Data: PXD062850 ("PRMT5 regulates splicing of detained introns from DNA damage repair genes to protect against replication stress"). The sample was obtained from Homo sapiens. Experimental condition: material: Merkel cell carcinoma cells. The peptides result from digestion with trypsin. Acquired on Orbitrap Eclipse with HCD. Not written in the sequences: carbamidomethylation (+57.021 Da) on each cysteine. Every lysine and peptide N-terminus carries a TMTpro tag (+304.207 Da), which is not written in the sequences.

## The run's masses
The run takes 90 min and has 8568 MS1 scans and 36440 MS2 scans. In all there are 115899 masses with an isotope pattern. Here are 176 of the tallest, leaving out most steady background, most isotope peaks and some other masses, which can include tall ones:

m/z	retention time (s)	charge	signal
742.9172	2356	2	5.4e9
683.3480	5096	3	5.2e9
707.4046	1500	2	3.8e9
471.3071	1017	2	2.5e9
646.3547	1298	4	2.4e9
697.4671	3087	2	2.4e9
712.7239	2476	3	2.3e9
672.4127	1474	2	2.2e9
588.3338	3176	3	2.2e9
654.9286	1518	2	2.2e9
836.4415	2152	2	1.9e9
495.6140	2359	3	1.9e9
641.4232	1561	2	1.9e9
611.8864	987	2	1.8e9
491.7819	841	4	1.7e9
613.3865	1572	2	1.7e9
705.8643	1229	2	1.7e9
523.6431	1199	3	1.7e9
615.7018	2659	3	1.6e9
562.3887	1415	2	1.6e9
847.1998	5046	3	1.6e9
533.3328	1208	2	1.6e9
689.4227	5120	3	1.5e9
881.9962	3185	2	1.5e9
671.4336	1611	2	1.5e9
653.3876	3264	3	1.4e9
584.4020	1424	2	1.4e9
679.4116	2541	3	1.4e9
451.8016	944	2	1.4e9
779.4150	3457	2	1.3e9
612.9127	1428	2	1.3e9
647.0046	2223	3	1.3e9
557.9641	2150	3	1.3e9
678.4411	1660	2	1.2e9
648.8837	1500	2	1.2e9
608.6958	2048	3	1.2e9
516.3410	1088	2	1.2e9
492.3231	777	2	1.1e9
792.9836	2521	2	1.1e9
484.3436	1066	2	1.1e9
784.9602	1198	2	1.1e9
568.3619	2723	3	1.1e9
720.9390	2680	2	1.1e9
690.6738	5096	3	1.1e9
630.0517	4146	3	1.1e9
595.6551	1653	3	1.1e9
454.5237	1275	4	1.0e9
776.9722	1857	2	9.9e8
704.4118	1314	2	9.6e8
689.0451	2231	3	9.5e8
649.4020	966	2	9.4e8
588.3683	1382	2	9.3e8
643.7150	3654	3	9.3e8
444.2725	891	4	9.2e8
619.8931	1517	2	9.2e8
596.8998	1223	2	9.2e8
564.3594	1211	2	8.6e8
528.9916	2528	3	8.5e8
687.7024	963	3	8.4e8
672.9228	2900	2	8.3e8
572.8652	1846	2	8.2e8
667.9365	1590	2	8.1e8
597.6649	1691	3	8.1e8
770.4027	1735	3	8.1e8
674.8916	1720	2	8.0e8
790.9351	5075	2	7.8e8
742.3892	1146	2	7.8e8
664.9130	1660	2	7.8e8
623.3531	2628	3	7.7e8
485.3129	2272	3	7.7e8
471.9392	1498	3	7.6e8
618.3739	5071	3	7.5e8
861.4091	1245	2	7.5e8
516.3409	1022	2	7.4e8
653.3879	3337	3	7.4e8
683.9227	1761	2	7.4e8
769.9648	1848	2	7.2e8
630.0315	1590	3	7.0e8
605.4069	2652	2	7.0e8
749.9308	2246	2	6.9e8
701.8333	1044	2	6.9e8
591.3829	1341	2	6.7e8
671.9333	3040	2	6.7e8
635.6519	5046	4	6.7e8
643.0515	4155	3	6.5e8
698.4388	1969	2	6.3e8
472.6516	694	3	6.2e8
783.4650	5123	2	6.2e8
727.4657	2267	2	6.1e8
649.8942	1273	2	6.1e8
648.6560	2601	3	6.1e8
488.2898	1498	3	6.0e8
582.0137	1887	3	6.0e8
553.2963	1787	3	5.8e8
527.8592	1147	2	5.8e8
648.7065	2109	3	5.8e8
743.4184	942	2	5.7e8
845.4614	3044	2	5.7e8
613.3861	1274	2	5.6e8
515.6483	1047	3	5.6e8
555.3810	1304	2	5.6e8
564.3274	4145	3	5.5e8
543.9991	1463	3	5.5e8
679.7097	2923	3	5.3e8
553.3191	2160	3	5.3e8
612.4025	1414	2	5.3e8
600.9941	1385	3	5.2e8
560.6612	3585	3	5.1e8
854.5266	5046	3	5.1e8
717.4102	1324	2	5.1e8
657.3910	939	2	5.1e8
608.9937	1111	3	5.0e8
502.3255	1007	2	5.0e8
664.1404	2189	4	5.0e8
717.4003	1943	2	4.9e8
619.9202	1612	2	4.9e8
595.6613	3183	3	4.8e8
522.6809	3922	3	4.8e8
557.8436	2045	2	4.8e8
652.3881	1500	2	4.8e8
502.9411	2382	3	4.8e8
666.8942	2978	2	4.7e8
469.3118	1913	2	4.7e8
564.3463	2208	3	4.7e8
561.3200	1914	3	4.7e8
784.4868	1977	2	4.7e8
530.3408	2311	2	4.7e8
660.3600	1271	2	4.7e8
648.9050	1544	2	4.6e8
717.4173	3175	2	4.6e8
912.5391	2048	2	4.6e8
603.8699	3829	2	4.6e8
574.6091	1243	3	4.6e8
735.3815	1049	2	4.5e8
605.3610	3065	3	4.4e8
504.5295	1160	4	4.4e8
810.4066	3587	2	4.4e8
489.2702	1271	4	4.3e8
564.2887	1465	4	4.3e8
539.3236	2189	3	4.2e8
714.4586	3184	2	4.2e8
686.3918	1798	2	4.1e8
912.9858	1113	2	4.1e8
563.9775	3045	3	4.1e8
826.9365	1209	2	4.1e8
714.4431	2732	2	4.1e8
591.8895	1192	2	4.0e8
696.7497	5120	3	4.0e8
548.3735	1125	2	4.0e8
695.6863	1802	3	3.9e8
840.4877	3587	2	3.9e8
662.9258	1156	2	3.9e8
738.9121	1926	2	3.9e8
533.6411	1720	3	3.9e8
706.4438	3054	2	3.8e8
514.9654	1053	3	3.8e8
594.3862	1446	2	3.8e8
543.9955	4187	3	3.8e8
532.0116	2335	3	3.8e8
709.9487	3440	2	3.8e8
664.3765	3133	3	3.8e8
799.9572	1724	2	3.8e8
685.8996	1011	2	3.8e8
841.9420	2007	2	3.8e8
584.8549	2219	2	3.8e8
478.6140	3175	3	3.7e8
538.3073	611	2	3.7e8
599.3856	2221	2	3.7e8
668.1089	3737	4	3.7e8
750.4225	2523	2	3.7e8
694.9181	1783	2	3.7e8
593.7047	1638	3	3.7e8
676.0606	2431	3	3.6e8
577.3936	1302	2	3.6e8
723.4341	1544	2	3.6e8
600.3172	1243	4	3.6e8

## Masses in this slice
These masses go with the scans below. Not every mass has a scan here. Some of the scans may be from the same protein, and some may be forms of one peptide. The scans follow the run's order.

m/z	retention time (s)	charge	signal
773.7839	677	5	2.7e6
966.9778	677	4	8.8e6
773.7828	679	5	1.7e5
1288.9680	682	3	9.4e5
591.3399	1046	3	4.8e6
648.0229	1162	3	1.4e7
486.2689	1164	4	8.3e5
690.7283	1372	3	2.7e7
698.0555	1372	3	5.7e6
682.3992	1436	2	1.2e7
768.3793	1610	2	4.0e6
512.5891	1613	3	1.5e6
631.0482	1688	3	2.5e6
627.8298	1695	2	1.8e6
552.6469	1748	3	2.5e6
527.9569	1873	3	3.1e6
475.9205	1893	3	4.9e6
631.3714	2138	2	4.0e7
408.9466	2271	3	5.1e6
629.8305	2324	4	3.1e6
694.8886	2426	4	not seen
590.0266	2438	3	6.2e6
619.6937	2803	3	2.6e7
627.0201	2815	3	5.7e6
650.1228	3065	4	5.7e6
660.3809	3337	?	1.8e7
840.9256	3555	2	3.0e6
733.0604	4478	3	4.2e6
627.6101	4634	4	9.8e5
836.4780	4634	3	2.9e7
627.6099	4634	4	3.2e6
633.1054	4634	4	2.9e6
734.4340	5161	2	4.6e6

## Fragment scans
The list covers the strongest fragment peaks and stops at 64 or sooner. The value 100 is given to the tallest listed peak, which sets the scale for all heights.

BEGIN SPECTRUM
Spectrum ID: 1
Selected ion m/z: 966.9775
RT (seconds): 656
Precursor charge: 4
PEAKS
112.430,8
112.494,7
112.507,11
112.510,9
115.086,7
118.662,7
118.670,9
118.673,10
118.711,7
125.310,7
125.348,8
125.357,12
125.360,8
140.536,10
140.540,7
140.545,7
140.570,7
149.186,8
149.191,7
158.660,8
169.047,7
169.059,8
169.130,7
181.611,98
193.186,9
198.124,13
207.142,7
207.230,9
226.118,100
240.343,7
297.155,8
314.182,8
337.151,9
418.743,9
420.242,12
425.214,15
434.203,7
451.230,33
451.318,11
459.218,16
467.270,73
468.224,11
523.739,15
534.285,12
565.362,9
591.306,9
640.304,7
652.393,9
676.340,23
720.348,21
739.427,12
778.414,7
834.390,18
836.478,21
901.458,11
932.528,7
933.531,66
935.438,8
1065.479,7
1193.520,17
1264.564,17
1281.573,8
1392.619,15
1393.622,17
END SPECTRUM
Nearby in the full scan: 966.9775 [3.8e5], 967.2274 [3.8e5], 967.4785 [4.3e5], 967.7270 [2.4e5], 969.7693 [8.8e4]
Sequences that fit:
- DGGGENTEEAQPQPQPQPQPQAQSQPPSSNK	0.99
Matched peaks: 297.155 = internal-AQP | 418.743 = y5 2+ | 420.242 = b1 | 425.214 = internal-AQPQ | 451.230 = internal-QPQP | 451.318 = y1 | 467.270 = y6 2+ | 534.285 = b3 | 565.362 = y2 | 591.306 = b4 | 640.304 = internal-PQAQSQ | 652.393 = y3 | 676.340 = internal-PQPQPQ | 720.348 = b5 | 739.427 = y4 | 834.390 = b6 | 836.478 = y5 | 933.531 = y6 | 935.438 = b7 | 1193.520 = b9 | 1264.564 = b10 | 1392.619 = b11 | 1393.622 = b11 isotope

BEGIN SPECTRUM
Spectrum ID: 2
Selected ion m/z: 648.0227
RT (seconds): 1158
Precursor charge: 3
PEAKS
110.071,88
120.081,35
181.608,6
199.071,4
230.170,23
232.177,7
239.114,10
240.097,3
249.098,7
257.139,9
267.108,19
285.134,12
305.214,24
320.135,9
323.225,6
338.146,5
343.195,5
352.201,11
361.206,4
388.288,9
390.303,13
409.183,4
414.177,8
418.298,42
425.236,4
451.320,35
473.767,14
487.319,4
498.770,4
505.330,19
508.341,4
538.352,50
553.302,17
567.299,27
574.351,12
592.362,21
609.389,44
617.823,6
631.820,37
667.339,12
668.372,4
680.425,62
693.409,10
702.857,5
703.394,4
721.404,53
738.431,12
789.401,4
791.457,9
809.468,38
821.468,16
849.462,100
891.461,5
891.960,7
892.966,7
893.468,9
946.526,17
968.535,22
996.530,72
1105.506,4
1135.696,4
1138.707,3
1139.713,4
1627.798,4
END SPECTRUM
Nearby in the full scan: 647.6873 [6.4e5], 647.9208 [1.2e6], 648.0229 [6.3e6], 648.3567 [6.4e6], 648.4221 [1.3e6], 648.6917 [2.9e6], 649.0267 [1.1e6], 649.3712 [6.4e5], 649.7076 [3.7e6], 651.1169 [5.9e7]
Sequences that fit:
- LSSEQFHEAASK	0.99
Matched peaks: 110.071 = imm H | 120.081 = imm F | 239.114 = internal-HE-CO | 249.098 = internal-HE-H2O | 257.139 = internal-FH-CO | 267.108 = internal-HE | 285.134 = internal-FH | 305.214 = cleaved tag | 320.135 = internal-HEA-H2O | 338.146 = internal-HEA | 390.303 = a1 | 409.183 = internal-HEAA | 414.177 = internal-FHE | 418.298 = b1 | 451.320 = y1 | 473.767 = y6 2+ | 487.319 = b2-H2O | 505.330 = b2 | 538.352 = y2 | 567.299 = b7 2+ | 574.351 = b3-H2O | 592.362 = b3 | 609.389 = y3 | 631.820 = b8 2+ | 667.339 = b9 2+ | 680.425 = y4 | 693.409 = a4 | 702.857 = b10 2+ | 703.394 = b4-H2O | 721.404 = b4 | 791.457 = y5-H2O | 809.468 = y5 | 821.468 = a5 | 849.462 = b5 | 946.526 = y6 | 968.535 = a6 | 996.530 = b6

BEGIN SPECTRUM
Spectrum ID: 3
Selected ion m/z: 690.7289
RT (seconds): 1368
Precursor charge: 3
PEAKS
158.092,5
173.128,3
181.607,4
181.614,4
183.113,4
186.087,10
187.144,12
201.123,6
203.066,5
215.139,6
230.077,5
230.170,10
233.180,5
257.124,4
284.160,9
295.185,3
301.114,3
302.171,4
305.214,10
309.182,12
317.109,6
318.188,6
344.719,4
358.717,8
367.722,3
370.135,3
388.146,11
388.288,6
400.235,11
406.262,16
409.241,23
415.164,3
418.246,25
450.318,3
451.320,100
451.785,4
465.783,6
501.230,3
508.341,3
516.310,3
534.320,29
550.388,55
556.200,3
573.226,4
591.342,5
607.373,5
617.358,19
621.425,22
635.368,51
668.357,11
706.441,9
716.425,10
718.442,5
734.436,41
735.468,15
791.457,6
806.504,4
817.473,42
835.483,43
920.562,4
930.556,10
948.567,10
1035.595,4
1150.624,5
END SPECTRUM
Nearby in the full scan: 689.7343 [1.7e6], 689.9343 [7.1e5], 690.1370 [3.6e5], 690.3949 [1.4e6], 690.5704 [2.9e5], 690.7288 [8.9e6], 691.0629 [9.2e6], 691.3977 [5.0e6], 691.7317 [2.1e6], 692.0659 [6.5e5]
Sequences that fit:
- TQTVTISDNANAVK	0.99
Matched peaks: 158.092 = internal-NA-CO | 173.128 = internal-TV-CO | 183.113 = internal-TV-H2O | 186.087 = internal-NA | 187.144 = internal-TI-CO | 201.123 = internal-TV | 203.066 = internal-SD | 215.139 = internal-TI | 230.077 = internal-DN | 257.124 = internal-ANA | 284.160 = internal-TVT-H2O | 301.114 = internal-DNA | 302.171 = internal-TVT | 305.214 = cleaved tag | 317.109 = internal-SDN | 388.146 = internal-SDNA | 406.262 = b1 | 451.320 = y1 | 516.310 = b2-H2O | 534.320 = b2 | 550.388 = y2 | 607.373 = a3 | 617.358 = b3-H2O | 621.425 = y3 | 635.368 = b3 | 706.441 = a4 | 716.425 = b4-H2O | 718.442 = y4-NH3 | 734.436 = b4 | 735.468 = y4 | 806.504 = y5 | 817.473 = b5-H2O | 835.483 = b5 | 930.556 = b6-H2O | 948.567 = b6 | 1035.595 = b7 | 1150.624 = b8

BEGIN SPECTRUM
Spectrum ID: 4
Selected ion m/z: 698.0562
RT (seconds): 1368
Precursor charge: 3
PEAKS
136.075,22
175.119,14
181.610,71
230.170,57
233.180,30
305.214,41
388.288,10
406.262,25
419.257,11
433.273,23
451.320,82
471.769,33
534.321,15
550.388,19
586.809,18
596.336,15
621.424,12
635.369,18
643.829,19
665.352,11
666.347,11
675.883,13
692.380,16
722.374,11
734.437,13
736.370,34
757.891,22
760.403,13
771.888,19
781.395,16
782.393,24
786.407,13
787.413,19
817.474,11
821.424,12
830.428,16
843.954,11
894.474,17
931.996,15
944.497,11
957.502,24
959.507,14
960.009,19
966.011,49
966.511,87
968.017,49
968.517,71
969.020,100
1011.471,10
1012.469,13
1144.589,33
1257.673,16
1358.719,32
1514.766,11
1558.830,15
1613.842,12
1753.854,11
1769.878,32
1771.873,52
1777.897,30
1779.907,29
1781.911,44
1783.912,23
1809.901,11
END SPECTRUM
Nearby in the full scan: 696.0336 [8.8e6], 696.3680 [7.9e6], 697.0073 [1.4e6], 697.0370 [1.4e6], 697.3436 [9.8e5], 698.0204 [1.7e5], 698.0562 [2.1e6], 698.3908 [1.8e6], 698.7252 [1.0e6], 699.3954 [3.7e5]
Against scan 3, the neutral mass is about 21.98 Da heavier. Recurring here: that scan's b1, b2, b3, b4, y1, y2 and y3.
Sequences that fit:
- TQTVTISDNANAVK, carrying a sodium ion in place of a proton (+21.982 Da) at an undetermined site	0.90
Matched peaks: 305.214 = cleaved tag | 406.262 = b1 | 451.320 = y1 | 534.321 = b2 | 550.388 = y2 | 621.424 = y3 | 635.369 = b3 | 692.380 = prec-NH3 3+ | 734.437 = b4 | 817.474 = b5-H2O | 843.954 = y13 2+ | 1144.589 = y8 | 1257.673 = y9 | 1358.719 = y10 | 1558.830 = y12

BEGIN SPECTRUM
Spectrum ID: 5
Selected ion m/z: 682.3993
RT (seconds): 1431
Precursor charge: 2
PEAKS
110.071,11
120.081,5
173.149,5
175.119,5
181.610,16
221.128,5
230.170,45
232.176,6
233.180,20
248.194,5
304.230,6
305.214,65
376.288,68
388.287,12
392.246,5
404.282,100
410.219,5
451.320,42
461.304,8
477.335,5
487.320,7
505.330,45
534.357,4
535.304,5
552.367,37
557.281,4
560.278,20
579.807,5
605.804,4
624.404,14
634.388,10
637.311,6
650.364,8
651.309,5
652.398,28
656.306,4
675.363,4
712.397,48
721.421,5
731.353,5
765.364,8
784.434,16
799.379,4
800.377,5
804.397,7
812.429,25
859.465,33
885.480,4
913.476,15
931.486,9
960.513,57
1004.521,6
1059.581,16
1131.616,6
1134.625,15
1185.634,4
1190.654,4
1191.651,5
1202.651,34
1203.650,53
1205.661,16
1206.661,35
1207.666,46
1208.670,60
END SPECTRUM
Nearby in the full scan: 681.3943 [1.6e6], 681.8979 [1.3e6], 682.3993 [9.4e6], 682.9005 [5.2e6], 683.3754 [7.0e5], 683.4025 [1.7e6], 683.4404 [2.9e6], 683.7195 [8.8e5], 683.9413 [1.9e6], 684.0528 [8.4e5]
Sequences that fit: no peptide assigned

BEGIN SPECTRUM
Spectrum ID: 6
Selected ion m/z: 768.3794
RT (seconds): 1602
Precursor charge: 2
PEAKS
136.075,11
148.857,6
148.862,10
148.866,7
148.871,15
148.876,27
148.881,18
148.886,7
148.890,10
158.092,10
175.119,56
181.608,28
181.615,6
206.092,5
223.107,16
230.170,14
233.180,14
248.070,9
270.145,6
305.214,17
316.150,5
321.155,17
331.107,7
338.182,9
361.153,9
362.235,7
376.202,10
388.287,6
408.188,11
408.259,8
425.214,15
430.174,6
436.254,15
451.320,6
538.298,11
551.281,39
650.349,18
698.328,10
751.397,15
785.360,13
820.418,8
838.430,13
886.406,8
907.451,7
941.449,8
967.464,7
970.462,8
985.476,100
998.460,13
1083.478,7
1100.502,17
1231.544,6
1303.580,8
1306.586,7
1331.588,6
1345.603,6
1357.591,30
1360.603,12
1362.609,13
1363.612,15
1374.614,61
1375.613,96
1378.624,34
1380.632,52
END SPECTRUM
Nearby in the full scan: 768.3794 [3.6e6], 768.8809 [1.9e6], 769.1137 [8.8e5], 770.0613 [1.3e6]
Sequences that fit:
- MDVTSCISYR	0.99
Matched peaks: 136.075 = imm Y | 158.092 = y1-NH3 | 175.119 = y1 | 248.070 = internal-SC | 305.214 = cleaved tag | 316.150 = internal-DVT | 321.155 = y2-NH3 | 338.182 = y2 | 361.153 = internal-SCI | 408.188 = y3-NH3 | 408.259 = a1 | 425.214 = y3 | 436.254 = b1 | 538.298 = y4 | 551.281 = b2 | 650.349 = b3 | 698.328 = y5 | 751.397 = b4 | 785.360 = y6 | 820.418 = b5-H2O | 838.430 = b5 | 886.406 = y7 | 967.464 = y8-H2O | 970.462 = a6 | 985.476 = y8 | 998.460 = b6 | 1083.478 = y9-NH3 | 1100.502 = y9

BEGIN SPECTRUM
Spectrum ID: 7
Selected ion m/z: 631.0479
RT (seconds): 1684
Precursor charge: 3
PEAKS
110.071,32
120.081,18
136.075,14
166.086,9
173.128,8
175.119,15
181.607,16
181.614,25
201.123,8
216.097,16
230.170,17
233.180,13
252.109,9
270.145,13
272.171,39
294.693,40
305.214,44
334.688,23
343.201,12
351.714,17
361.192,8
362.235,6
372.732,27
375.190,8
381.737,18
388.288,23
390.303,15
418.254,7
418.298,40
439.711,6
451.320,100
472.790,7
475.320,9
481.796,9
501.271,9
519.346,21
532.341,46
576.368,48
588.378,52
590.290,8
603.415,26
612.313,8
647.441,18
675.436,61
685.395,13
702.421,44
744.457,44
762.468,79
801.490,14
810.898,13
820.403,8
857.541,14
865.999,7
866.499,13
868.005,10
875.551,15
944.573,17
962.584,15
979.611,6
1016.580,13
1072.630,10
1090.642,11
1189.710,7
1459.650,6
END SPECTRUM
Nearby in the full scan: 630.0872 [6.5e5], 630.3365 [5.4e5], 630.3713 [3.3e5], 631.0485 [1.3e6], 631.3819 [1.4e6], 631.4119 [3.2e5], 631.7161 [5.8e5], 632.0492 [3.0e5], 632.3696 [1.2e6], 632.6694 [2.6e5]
Sequences that fit:
- LTGVSISQVNHK	0.99
Matched peaks: 110.071 = imm H | 173.128 = internal-SI-CO | 201.123 = internal-SI | 216.097 = internal-SQ | 252.109 = internal-NH | 294.693 = y2 2+ | 305.214 = cleaved tag | 343.201 = y3-NH3 2+ | 351.714 = y3 2+ | 390.303 = a1 | 418.298 = b1 | 451.320 = y1 | 519.346 = b2 | 576.368 = b3 | 588.378 = y2 | 647.441 = a4 | 675.436 = b4 | 685.395 = y3-NH3 | 702.421 = y3 | 744.457 = b5-H2O | 762.468 = b5 | 801.490 = y4 | 857.541 = b6-H2O | 875.551 = b6 | 944.573 = b7-H2O | 962.584 = b7 | 1016.580 = y6 | 1072.630 = b8-H2O | 1090.642 = b8 | 1189.710 = b9

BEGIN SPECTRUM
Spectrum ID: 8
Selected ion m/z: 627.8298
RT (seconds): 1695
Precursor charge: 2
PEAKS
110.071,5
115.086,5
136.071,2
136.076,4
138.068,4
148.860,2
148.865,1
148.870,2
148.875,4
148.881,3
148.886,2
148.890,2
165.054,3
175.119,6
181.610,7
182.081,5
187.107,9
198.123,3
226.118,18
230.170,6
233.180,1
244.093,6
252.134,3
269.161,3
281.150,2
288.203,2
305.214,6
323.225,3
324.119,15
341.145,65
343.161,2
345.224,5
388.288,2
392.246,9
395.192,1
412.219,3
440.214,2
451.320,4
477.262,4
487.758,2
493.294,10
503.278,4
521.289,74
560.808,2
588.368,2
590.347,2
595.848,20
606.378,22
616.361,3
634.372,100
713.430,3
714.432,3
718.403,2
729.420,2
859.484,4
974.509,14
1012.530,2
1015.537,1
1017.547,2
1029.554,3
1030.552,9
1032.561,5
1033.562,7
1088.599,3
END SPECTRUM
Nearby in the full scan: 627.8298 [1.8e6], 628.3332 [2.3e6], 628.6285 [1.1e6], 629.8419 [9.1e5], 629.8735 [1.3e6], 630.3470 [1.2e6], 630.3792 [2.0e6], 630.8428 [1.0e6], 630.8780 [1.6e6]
Sequences that fit:
- SELPQDVY	0.99
Matched peaks: 136.076 = imm Y | 182.081 = y1 | 198.123 = internal-PQ-CO | 226.118 = internal-PQ | 244.093 = internal-QD | 281.150 = y2 | 305.214 = cleaved tag | 341.145 = internal-PQD | 343.161 = internal-QDV | 392.246 = b1 | 440.214 = internal-PQDV | 493.294 = a2 | 503.278 = b2-H2O | 521.289 = b2 | 606.378 = a3 | 616.361 = b3-H2O | 634.372 = b3 | 859.484 = b5 | 974.509 = b6

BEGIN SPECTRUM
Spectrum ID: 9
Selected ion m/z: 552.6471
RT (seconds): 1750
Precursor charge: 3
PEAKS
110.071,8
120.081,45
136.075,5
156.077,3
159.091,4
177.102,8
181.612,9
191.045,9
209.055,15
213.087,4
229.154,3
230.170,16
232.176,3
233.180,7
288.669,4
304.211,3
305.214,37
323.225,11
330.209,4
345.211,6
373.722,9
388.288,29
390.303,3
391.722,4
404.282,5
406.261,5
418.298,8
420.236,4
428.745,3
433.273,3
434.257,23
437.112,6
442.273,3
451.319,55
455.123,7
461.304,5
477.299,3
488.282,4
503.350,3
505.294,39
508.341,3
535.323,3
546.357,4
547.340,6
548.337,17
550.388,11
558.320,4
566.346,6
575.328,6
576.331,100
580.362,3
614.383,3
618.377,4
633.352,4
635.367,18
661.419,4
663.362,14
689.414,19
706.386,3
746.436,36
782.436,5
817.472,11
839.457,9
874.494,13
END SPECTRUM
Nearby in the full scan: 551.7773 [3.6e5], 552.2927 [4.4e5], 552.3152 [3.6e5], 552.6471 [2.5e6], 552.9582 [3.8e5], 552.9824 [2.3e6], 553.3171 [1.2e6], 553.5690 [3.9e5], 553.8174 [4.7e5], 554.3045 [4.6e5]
Sequences that fit: no confident match

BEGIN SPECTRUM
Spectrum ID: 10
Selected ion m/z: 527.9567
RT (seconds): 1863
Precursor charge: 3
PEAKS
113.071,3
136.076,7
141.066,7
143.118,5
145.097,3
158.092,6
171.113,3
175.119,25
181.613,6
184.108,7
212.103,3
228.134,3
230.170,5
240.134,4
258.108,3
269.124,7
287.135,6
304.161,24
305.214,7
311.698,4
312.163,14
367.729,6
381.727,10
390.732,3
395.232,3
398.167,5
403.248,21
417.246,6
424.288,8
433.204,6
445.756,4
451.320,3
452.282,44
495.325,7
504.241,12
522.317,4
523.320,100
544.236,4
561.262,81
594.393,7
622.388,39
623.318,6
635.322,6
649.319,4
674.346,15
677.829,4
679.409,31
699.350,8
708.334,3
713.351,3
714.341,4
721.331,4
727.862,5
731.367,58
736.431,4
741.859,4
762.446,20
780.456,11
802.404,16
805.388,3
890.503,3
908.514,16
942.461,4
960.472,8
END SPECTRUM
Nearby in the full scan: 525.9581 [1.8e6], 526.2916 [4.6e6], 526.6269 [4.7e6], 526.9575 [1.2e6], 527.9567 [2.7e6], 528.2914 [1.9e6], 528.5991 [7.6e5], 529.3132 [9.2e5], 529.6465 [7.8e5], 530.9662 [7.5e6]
Sequences that fit:
- FAVGTAGLGAEER	0.99
Matched peaks: 143.118 = internal-AV-CO | 158.092 = y1-NH3 | 171.113 = internal-AV | 175.119 = y1 | 228.134 = internal-AVG | 258.108 = internal-GAE | 287.135 = y2-NH3 | 304.161 = y2 | 305.214 = cleaved tag | 424.288 = a1 | 433.204 = y3 | 452.282 = b1 | 495.325 = a2 | 504.241 = y4 | 523.320 = b2 | 544.236 = y5-NH3 | 561.262 = y5 | 594.393 = a3 | 622.388 = b3 | 674.346 = y6 | 679.409 = b4 | 713.351 = y7-H2O | 714.341 = y7-NH3 | 731.367 = y7 | 762.446 = b5-H2O | 780.456 = b5 | 802.404 = y8 | 890.503 = b7-H2O | 908.514 = b7 | 942.461 = y10-H2O | 960.472 = y10

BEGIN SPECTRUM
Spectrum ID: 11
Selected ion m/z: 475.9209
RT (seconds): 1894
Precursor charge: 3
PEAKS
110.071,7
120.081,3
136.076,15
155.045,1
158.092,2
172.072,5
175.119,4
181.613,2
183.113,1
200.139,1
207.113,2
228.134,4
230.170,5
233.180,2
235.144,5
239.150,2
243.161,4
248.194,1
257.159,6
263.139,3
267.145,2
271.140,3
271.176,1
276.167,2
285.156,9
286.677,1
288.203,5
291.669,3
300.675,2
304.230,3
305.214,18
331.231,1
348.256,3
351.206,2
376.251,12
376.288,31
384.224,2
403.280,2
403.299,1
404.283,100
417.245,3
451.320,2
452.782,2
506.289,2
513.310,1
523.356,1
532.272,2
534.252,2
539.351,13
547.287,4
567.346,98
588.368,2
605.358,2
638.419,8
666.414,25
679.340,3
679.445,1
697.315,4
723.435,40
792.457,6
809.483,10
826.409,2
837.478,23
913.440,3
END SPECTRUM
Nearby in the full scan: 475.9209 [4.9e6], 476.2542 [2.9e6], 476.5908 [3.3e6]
Sequences that fit:
- AHSFFDELR	0.90
Matched peaks: 110.071 = imm H | 120.081 = imm F | 158.092 = y1-NH3 | 175.119 = y1 | 257.159 = b2 2+ | 271.176 = y2-NH3 | 288.203 = y2 | 291.669 = b3-H2O 2+ | 300.675 = b3 2+ | 305.214 = cleaved tag | 348.256 = a1 | 376.251 = b1 | 417.245 = y3 | 513.310 = b2 | 532.272 = y4 | 679.340 = y5 | 826.409 = y6 | 913.440 = y7

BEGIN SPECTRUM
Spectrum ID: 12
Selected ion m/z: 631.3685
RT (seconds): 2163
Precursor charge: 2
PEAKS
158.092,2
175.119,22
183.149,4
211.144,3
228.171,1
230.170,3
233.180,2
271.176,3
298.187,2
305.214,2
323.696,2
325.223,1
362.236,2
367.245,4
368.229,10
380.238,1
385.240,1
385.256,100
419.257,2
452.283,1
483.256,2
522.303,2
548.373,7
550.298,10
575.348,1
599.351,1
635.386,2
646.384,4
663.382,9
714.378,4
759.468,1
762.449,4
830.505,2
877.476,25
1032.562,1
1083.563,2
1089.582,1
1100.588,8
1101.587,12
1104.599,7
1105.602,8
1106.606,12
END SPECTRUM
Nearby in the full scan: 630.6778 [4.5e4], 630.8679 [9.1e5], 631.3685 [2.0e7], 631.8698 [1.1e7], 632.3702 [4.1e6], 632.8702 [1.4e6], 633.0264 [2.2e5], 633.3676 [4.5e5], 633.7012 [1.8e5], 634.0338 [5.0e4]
Sequences that fit:
- GGMIVDPLR	0.99
Matched peaks: 158.092 = y1-NH3 | 175.119 = y1 | 183.149 = internal-PL-CO | 211.144 = internal-PL | 271.176 = y2-NH3 | 305.214 = cleaved tag | 362.236 = b1 | 367.245 = y3-H2O | 368.229 = y3-NH3 | 385.256 = y3 | 419.257 = b2 | 483.256 = y4-NH3 | 522.303 = a3 | 550.298 = b3 | 599.351 = y5 | 635.386 = a4 | 663.382 = b4 | 762.449 = b5 | 877.476 = b6

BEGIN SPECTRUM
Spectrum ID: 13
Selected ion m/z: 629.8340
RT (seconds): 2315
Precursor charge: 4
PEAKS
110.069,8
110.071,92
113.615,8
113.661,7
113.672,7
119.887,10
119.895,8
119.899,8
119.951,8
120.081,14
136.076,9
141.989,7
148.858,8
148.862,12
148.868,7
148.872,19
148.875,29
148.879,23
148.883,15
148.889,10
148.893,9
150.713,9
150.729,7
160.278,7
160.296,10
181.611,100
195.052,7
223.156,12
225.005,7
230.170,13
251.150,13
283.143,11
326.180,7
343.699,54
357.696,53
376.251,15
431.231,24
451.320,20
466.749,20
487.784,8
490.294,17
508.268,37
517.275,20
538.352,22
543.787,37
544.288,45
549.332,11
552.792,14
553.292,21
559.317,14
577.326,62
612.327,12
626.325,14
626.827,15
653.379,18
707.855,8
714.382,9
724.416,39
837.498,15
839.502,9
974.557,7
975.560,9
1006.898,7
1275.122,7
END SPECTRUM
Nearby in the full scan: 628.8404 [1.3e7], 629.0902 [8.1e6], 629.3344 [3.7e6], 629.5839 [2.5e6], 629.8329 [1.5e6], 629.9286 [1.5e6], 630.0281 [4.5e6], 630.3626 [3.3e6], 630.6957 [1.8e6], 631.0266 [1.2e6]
Sequences that fit:
- ANSHFATAFYQHLADSK	0.99
Matched peaks: 110.071 = imm H | 120.081 = imm F | 136.076 = imm Y | 223.156 = internal-HL-CO | 251.150 = internal-HL | 357.696 = b4 2+ | 376.251 = b1 | 431.231 = b5 2+ | 451.320 = y1 | 466.749 = b6 2+ | 487.784 = y6 2+ | 490.294 = b2 | 508.268 = b7-H2O 2+ | 517.275 = b7 2+ | 538.352 = y2 | 543.787 = b8-H2O 2+ | 544.288 = b8-H2O 2+ isotope | 549.332 = a3 | 552.792 = b8 2+ | 559.317 = b3-H2O | 577.326 = b3 | 626.325 = b9 2+ | 626.827 = b9 2+ isotope | 653.379 = y3 | 707.855 = b10 2+ | 714.382 = b4 | 724.416 = y4 | 837.498 = y5 | 974.557 = y6

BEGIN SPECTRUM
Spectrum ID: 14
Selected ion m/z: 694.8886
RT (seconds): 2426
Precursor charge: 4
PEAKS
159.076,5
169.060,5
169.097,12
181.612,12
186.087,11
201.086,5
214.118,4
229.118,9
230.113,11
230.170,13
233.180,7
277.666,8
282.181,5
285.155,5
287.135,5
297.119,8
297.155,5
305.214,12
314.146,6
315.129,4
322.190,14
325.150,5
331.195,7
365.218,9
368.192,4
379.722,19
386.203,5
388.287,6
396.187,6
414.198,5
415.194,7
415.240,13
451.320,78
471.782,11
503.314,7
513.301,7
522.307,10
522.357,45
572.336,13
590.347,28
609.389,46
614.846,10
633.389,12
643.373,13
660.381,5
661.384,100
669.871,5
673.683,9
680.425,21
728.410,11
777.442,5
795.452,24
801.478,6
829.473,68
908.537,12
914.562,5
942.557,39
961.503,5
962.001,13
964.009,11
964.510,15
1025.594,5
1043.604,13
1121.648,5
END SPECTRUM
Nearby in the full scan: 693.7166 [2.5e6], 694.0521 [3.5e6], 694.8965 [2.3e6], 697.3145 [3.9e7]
Sequences that fit:
- PTSAPAITQGQVAEGGVLDASAK	0.99
Matched peaks: 159.076 = internal-SA | 169.097 = internal-AP | 186.087 = internal-QG | 201.086 = internal-AE | 214.118 = internal-GGV | 229.118 = internal-LD | 230.113 = internal-TQ | 282.181 = internal-PAI | 285.155 = internal-GQV | 287.135 = internal-TQG | 305.214 = cleaved tag | 314.146 = internal-QGQ | 315.129 = internal-AEGG | 415.194 = internal-TQGQ | 451.320 = y1 | 503.314 = b2 | 522.357 = y2 | 572.336 = b3-H2O | 590.347 = b3 | 609.389 = y3 | 633.389 = a4 | 643.373 = b4-H2O | 661.384 = b4 | 680.425 = y4 | 777.442 = y5-H2O | 795.452 = y5 | 801.478 = a6 | 829.473 = b6 | 908.537 = y6 | 914.562 = a7 | 942.557 = b7 | 1025.594 = b8-H2O | 1043.604 = b8 | 1121.648 = y9

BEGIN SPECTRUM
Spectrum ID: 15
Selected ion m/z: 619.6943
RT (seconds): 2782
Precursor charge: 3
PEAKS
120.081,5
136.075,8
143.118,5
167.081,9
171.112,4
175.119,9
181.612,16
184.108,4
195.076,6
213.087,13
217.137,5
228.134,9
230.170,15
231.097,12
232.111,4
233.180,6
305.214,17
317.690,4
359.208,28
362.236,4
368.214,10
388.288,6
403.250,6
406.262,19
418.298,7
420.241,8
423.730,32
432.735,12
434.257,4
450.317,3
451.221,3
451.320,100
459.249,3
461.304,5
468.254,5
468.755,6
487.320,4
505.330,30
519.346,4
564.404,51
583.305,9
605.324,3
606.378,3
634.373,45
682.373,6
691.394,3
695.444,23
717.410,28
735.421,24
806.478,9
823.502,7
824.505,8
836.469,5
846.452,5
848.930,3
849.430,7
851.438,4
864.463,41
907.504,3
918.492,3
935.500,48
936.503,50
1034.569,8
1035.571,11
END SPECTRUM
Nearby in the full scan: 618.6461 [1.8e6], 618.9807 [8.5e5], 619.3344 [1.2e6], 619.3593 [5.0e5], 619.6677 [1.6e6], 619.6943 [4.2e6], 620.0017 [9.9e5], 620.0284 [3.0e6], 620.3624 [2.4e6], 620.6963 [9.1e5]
Sequences that fit:
- TVETEAVQMLK	0.99
Matched peaks: 143.118 = internal-AV-CO | 171.112 = internal-AV | 213.087 = internal-ET-H2O | 228.134 = internal-VQ | 231.097 = internal-ET | 305.214 = cleaved tag | 406.262 = b1 | 451.320 = y1 | 487.320 = b2-H2O | 505.330 = b2 | 564.404 = y2 | 606.378 = a3 | 634.373 = b3 | 695.444 = y3 | 717.410 = b4-H2O | 735.421 = b4 | 806.478 = y4-NH3 | 823.502 = y4 | 836.469 = a5 | 846.452 = b5-H2O | 864.463 = b5 | 907.504 = a6 | 935.500 = b6 | 936.503 = b6 isotope | 1034.569 = b7

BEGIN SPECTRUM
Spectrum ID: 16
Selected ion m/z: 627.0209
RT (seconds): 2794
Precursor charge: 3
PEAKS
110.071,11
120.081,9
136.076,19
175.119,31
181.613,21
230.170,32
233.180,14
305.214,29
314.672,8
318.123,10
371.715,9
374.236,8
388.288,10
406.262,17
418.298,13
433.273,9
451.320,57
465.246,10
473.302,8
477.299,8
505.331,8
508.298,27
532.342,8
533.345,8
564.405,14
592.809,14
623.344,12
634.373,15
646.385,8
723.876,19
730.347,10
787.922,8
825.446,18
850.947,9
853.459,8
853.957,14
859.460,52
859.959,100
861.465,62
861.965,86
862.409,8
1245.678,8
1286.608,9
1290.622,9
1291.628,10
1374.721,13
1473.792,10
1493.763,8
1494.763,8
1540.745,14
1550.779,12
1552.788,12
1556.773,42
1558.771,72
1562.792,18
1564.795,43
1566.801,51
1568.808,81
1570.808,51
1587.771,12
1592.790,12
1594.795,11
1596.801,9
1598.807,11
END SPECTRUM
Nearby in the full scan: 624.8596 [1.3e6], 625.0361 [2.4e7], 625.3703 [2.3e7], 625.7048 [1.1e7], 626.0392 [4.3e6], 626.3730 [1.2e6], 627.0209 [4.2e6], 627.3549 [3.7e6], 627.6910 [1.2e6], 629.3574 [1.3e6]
Sequences that fit:
- TVETEAVQMLK with a sodium ion in place of a proton (+21.982 Da) (unlocalised)	0.40
Matched peaks: 305.214 = cleaved tag | 406.262 = b1 | 451.320 = y1 | 505.331 = b2 | 564.405 = y2 | 623.344 = y8 2+ | 634.373 = b3 | 1245.678 = y8 | 1374.721 = y9 | 1473.792 = y10

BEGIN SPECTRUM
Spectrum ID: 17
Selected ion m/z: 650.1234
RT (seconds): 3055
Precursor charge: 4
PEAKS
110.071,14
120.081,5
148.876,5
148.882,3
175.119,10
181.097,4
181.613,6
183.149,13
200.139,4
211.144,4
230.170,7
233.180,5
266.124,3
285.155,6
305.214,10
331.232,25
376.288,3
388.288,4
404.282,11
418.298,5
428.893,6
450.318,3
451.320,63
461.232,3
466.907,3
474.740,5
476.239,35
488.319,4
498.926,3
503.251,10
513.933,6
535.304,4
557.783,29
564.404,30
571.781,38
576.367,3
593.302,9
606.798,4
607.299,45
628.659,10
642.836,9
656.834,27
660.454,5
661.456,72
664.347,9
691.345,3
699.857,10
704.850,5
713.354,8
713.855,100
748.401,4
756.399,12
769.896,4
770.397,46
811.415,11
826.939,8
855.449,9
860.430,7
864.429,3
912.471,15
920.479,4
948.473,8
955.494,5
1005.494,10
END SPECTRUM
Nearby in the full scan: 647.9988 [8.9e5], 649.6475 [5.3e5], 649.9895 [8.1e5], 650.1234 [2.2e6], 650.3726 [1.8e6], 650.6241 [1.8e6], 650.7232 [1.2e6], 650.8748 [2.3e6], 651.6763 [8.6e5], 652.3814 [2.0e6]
Sequences that fit:
- TEEFHGHAVNLLGNLPLK	0.99
Matched peaks: 110.071 = imm H | 120.081 = imm F | 183.149 = internal-LP-CO | 211.144 = internal-LP | 266.124 = internal-GHA | 285.155 = internal-AVN | 305.214 = cleaved tag | 331.232 = y3 2+ | 451.320 = y1 | 474.740 = b5 2+ | 476.239 = b10 3+ | 503.251 = b6 2+ | 513.933 = b11 3+ | 535.304 = b2 | 564.404 = y2 | 571.781 = b7 2+ | 607.299 = b8 2+ | 656.834 = b9 2+ | 661.456 = y3 | 664.347 = b3 | 704.850 = b10-H2O 2+ | 713.855 = b10 2+ | 770.397 = b11 2+ | 811.415 = b4 | 826.939 = b12 2+ | 855.449 = b13 2+ | 912.471 = b14 2+ | 920.479 = a5 | 948.473 = b5 | 1005.494 = b6

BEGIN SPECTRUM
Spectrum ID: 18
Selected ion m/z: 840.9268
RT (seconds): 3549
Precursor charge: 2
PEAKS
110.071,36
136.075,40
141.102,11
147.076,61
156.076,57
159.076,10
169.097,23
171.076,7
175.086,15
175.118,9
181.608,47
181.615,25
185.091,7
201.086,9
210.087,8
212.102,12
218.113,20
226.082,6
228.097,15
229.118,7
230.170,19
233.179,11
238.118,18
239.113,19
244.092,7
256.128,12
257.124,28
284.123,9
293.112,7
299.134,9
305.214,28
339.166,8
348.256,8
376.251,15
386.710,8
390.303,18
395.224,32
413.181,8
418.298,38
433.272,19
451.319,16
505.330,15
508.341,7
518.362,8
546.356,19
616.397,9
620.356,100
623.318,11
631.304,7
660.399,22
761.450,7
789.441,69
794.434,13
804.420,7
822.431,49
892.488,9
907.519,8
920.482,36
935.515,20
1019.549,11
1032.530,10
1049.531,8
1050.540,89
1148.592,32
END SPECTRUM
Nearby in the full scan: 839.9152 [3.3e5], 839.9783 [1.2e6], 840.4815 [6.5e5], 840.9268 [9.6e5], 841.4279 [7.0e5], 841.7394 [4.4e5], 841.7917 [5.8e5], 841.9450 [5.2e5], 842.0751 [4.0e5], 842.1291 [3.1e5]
Sequences that fit:
- AGLNEMVEYITH	0.90
Matched peaks: 110.071 = imm H | 136.075 = imm Y | 156.076 = y1 | 239.113 = y2-H2O | 257.124 = y2 | 305.214 = cleaved tag | 348.256 = a1 | 376.251 = b1 | 433.272 = b2 | 518.362 = a3 | 546.356 = b3 | 660.399 = b4 | 761.450 = a5 | 789.441 = b5 | 892.488 = a6 | 920.482 = b6 | 1019.549 = b7 | 1148.592 = b8

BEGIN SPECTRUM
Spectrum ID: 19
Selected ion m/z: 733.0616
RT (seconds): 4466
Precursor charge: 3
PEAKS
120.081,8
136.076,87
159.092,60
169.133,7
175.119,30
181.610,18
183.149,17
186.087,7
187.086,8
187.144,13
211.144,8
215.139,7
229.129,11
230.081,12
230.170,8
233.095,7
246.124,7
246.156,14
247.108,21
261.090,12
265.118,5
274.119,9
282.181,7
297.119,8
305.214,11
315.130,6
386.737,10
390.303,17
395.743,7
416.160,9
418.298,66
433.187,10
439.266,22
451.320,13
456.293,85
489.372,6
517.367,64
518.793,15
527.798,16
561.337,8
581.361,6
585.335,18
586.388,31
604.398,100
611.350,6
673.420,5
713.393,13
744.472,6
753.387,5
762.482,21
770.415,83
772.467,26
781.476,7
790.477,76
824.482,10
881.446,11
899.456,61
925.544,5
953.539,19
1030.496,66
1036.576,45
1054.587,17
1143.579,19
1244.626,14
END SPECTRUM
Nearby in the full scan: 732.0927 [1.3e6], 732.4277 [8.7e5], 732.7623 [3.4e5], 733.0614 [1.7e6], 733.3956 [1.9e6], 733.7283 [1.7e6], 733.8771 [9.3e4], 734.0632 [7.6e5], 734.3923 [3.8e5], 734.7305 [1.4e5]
Sequences that fit:
- LVSWYTLMEGQEPIAR	0.99
Matched peaks: 136.076 = imm Y | 159.092 = imm W | 175.119 = y1 | 183.149 = internal-PI-CO | 186.087 = internal-GQ | 187.144 = internal-TL-CO | 211.144 = internal-PI | 215.139 = internal-TL | 229.129 = y2-NH3 | 233.095 = internal-ME-CO | 246.124 = internal-SW-CO | 246.156 = y2 | 247.108 = internal-YT-H2O | 261.090 = internal-ME | 265.118 = internal-YT | 274.119 = internal-SW | 282.181 = internal-PIA | 297.119 = internal-EGQ-H2O | 305.214 = cleaved tag | 315.130 = internal-EGQ | 390.303 = a1 | 418.298 = b1 | 439.266 = y4-NH3 | 456.293 = y4 | 489.372 = a2 | 517.367 = b2 | 585.335 = y5 | 586.388 = b3-H2O | 604.398 = b3 | 713.393 = y6 | 753.387 = y7-NH3 | 762.482 = a4 | 770.415 = y7 | 772.467 = b4-H2O | 790.477 = b4 | 881.446 = y8-H2O | 899.456 = y8 | 925.544 = a5 | 953.539 = b5 | 1030.496 = y9 | 1036.576 = b6-H2O | 1054.587 = b6 | 1143.579 = y10 | 1244.626 = y11

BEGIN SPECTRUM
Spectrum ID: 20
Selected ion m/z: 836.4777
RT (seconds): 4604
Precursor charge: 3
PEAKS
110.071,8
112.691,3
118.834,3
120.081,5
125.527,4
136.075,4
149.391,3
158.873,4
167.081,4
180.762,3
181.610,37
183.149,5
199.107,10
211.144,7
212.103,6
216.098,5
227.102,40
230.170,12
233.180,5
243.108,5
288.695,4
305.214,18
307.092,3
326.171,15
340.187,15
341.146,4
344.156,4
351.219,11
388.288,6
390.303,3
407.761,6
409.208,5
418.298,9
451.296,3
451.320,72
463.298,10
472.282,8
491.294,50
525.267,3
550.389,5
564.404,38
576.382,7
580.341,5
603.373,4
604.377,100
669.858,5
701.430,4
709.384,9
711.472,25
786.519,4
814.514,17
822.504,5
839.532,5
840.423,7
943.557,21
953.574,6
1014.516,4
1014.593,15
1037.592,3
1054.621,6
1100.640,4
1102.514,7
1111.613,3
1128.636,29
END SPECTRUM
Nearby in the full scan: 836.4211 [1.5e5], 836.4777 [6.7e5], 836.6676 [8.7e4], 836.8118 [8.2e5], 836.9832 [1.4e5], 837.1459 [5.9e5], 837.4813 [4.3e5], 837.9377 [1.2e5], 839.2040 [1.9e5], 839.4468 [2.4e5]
Sequences that fit:
- WLPLEANPEVTNQFLK	0.99
Matched peaks: 120.081 = imm F | 183.149 = internal-LP-CO | 199.107 = internal-PE-CO | 211.144 = internal-LP | 212.103 = internal-NP | 216.098 = internal-TN | 227.102 = internal-PE | 243.108 = internal-NQ | 305.214 = cleaved tag | 326.171 = internal-PEV | 340.187 = internal-PLE | 341.146 = internal-NPE | 344.156 = internal-TNQ | 451.320 = y1 | 463.298 = a1 | 491.294 = b1 | 525.267 = internal-PLEAN | 564.404 = y2 | 576.382 = a2 | 604.377 = b2 | 701.430 = b3 | 711.472 = y3 | 786.519 = a4 | 814.514 = b4 | 822.504 = y4-NH3 | 839.532 = y4 | 943.557 = b5 | 953.574 = y5 | 1014.593 = b6 | 1037.592 = y6-NH3 | 1054.621 = y6 | 1100.640 = a7 | 1111.613 = b7-NH3 | 1128.636 = b7

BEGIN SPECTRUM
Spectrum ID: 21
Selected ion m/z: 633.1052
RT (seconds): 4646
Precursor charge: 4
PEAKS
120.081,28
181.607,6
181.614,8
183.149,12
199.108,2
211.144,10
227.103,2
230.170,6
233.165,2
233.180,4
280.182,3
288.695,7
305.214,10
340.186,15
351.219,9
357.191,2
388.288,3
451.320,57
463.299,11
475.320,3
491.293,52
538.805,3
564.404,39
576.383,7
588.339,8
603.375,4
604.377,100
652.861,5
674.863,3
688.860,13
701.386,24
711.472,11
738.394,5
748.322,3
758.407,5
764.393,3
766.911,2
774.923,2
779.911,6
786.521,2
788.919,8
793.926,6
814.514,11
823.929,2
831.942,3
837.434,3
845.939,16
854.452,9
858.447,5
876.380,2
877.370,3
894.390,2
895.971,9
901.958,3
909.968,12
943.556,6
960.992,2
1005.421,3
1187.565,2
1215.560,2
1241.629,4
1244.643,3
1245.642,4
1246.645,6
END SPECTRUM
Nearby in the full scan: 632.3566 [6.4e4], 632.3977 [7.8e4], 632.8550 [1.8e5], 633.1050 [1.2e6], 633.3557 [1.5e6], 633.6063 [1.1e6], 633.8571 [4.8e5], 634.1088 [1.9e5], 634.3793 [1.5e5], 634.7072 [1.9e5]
Sequences that fit: not identified

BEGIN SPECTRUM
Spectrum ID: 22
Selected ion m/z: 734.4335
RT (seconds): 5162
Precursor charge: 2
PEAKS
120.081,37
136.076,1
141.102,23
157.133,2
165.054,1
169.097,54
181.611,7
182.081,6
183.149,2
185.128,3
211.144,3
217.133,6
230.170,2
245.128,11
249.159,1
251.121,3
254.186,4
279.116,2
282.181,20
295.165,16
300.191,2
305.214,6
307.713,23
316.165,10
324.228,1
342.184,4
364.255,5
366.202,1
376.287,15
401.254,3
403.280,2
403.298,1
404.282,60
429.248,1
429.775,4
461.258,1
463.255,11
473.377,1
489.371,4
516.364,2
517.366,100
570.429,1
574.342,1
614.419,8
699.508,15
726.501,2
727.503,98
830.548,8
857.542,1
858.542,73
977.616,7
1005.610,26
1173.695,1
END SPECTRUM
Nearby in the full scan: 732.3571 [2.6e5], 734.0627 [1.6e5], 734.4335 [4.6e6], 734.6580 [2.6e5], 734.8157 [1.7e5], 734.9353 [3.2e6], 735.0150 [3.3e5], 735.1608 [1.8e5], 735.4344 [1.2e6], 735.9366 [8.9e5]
Sequences that fit:
- VLPIMFPALY	0.99
Matched peaks: 120.081 = imm F | 136.076 = imm Y | 141.102 = internal-PA-CO | 157.133 = internal-AL-CO | 169.097 = internal-PA | 182.081 = y1 | 183.149 = internal-LP-CO | 185.128 = internal-AL | 211.144 = internal-LP | 217.133 = internal-FP-CO | 245.128 = internal-FP | 251.121 = internal-MF-CO | 279.116 = internal-MF | 282.181 = internal-PAL | 295.165 = y2 | 305.214 = cleaved tag | 316.165 = internal-FPA | 324.228 = internal-LPI | 342.184 = internal-PIM | 366.202 = y3 | 376.287 = a1 | 404.282 = b1 | 429.248 = internal-FPAL | 463.255 = y4 | 489.371 = a2 | 517.366 = b2 | 614.419 = b3 | 699.508 = a4 | 727.503 = b4 | 830.548 = a5 | 858.542 = b5 | 977.616 = a6 | 1005.610 = b6 | 1173.695 = b8

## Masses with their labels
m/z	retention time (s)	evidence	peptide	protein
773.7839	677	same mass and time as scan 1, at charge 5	DGGGENTEEAQPQPQPQPQPQAQSQPPSSNK	PPP2R5D
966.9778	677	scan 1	DGGGENTEEAQPQPQPQPQPQAQSQPPSSNK	PPP2R5D
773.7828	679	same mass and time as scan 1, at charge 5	DGGGENTEEAQPQPQPQPQPQAQSQPPSSNK	PPP2R5D
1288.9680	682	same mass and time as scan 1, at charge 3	DGGGENTEEAQPQPQPQPQPQAQSQPPSSNK	PPP2R5D
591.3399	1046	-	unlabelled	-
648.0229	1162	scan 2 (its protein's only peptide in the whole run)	LSSEQFHEAASK	CHCHD6 (rests on one peptide)
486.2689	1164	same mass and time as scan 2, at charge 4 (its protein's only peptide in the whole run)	LSSEQFHEAASK	CHCHD6 (rests on one peptide)
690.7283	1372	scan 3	TQTVTISDNANAVK	EPB41
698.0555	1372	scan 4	TQTVTISDNANAVK, carrying a sodium ion in place of a proton (+21.982 Da) at an undetermined site	EPB41
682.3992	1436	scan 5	unlabelled	-
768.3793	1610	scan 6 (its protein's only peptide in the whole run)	MDVTSCISYR	IVNS1ABP (rests on one peptide)
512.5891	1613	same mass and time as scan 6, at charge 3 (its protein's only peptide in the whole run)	MDVTSCISYR	IVNS1ABP (rests on one peptide)
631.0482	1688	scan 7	LTGVSISQVNHK	FLOT1
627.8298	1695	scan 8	SELPQDVY	PPP2R5D
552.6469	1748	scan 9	unlabelled	-
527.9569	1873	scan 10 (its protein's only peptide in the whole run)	FAVGTAGLGAEER	B3GALT6 (rests on one peptide)
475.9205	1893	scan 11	AHSFFDELR	GSK3B (or a close relative)
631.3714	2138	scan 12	GGMIVDPLR	PSMF1
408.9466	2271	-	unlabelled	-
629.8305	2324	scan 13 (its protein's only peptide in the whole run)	ANSHFATAFYQHLADSK	SERPINC1 of Bos taurus, a contaminant (rests on one peptide)
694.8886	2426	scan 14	PTSAPAITQGQVAEGGVLDASAK	EPB41
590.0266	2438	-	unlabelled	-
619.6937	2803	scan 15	TVETEAVQMLK	PPP2R5D
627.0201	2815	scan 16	TVETEAVQMLK plus a sodium ion in place of a proton (+21.982 Da), site not determined (only a guess)	PPP2R5D, if the peptide is right
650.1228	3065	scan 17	TEEFHGHAVNLLGNLPLK	RIC8A
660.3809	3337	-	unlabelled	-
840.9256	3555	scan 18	AGLNEMVEYITH	PPP2R5D
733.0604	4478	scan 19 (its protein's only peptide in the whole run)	LVSWYTLMEGQEPIAR	USP15 (rests on one peptide)
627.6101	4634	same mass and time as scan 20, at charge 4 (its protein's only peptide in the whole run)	WLPLEANPEVTNQFLK	UCHL3 (rests on one peptide)
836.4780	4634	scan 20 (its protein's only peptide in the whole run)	WLPLEANPEVTNQFLK	UCHL3 (rests on one peptide)
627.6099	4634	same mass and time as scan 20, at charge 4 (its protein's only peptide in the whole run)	WLPLEANPEVTNQFLK	UCHL3 (rests on one peptide)
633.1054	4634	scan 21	unlabelled	-
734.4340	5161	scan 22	VLPIMFPALY	PPP2R5D

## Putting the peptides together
- Scans 1, 8, 15, 18 and 22: 5 peptides of Serine/threonine-protein phosphatase 2A 56 kDa regulatory subunit delta isoform (PPP2R5D, Q14738). These scans cover residues 27-57, 147-158, 442-451, 550-560 and 573-580 of its 602 residues. Scan 16 may belong here too.
- Scans 3, 4 and 14: 2 peptides of Protein 4.1 (EPB41, P11171). These scans cover residues 558-580 and 734-747 of its 864 residues.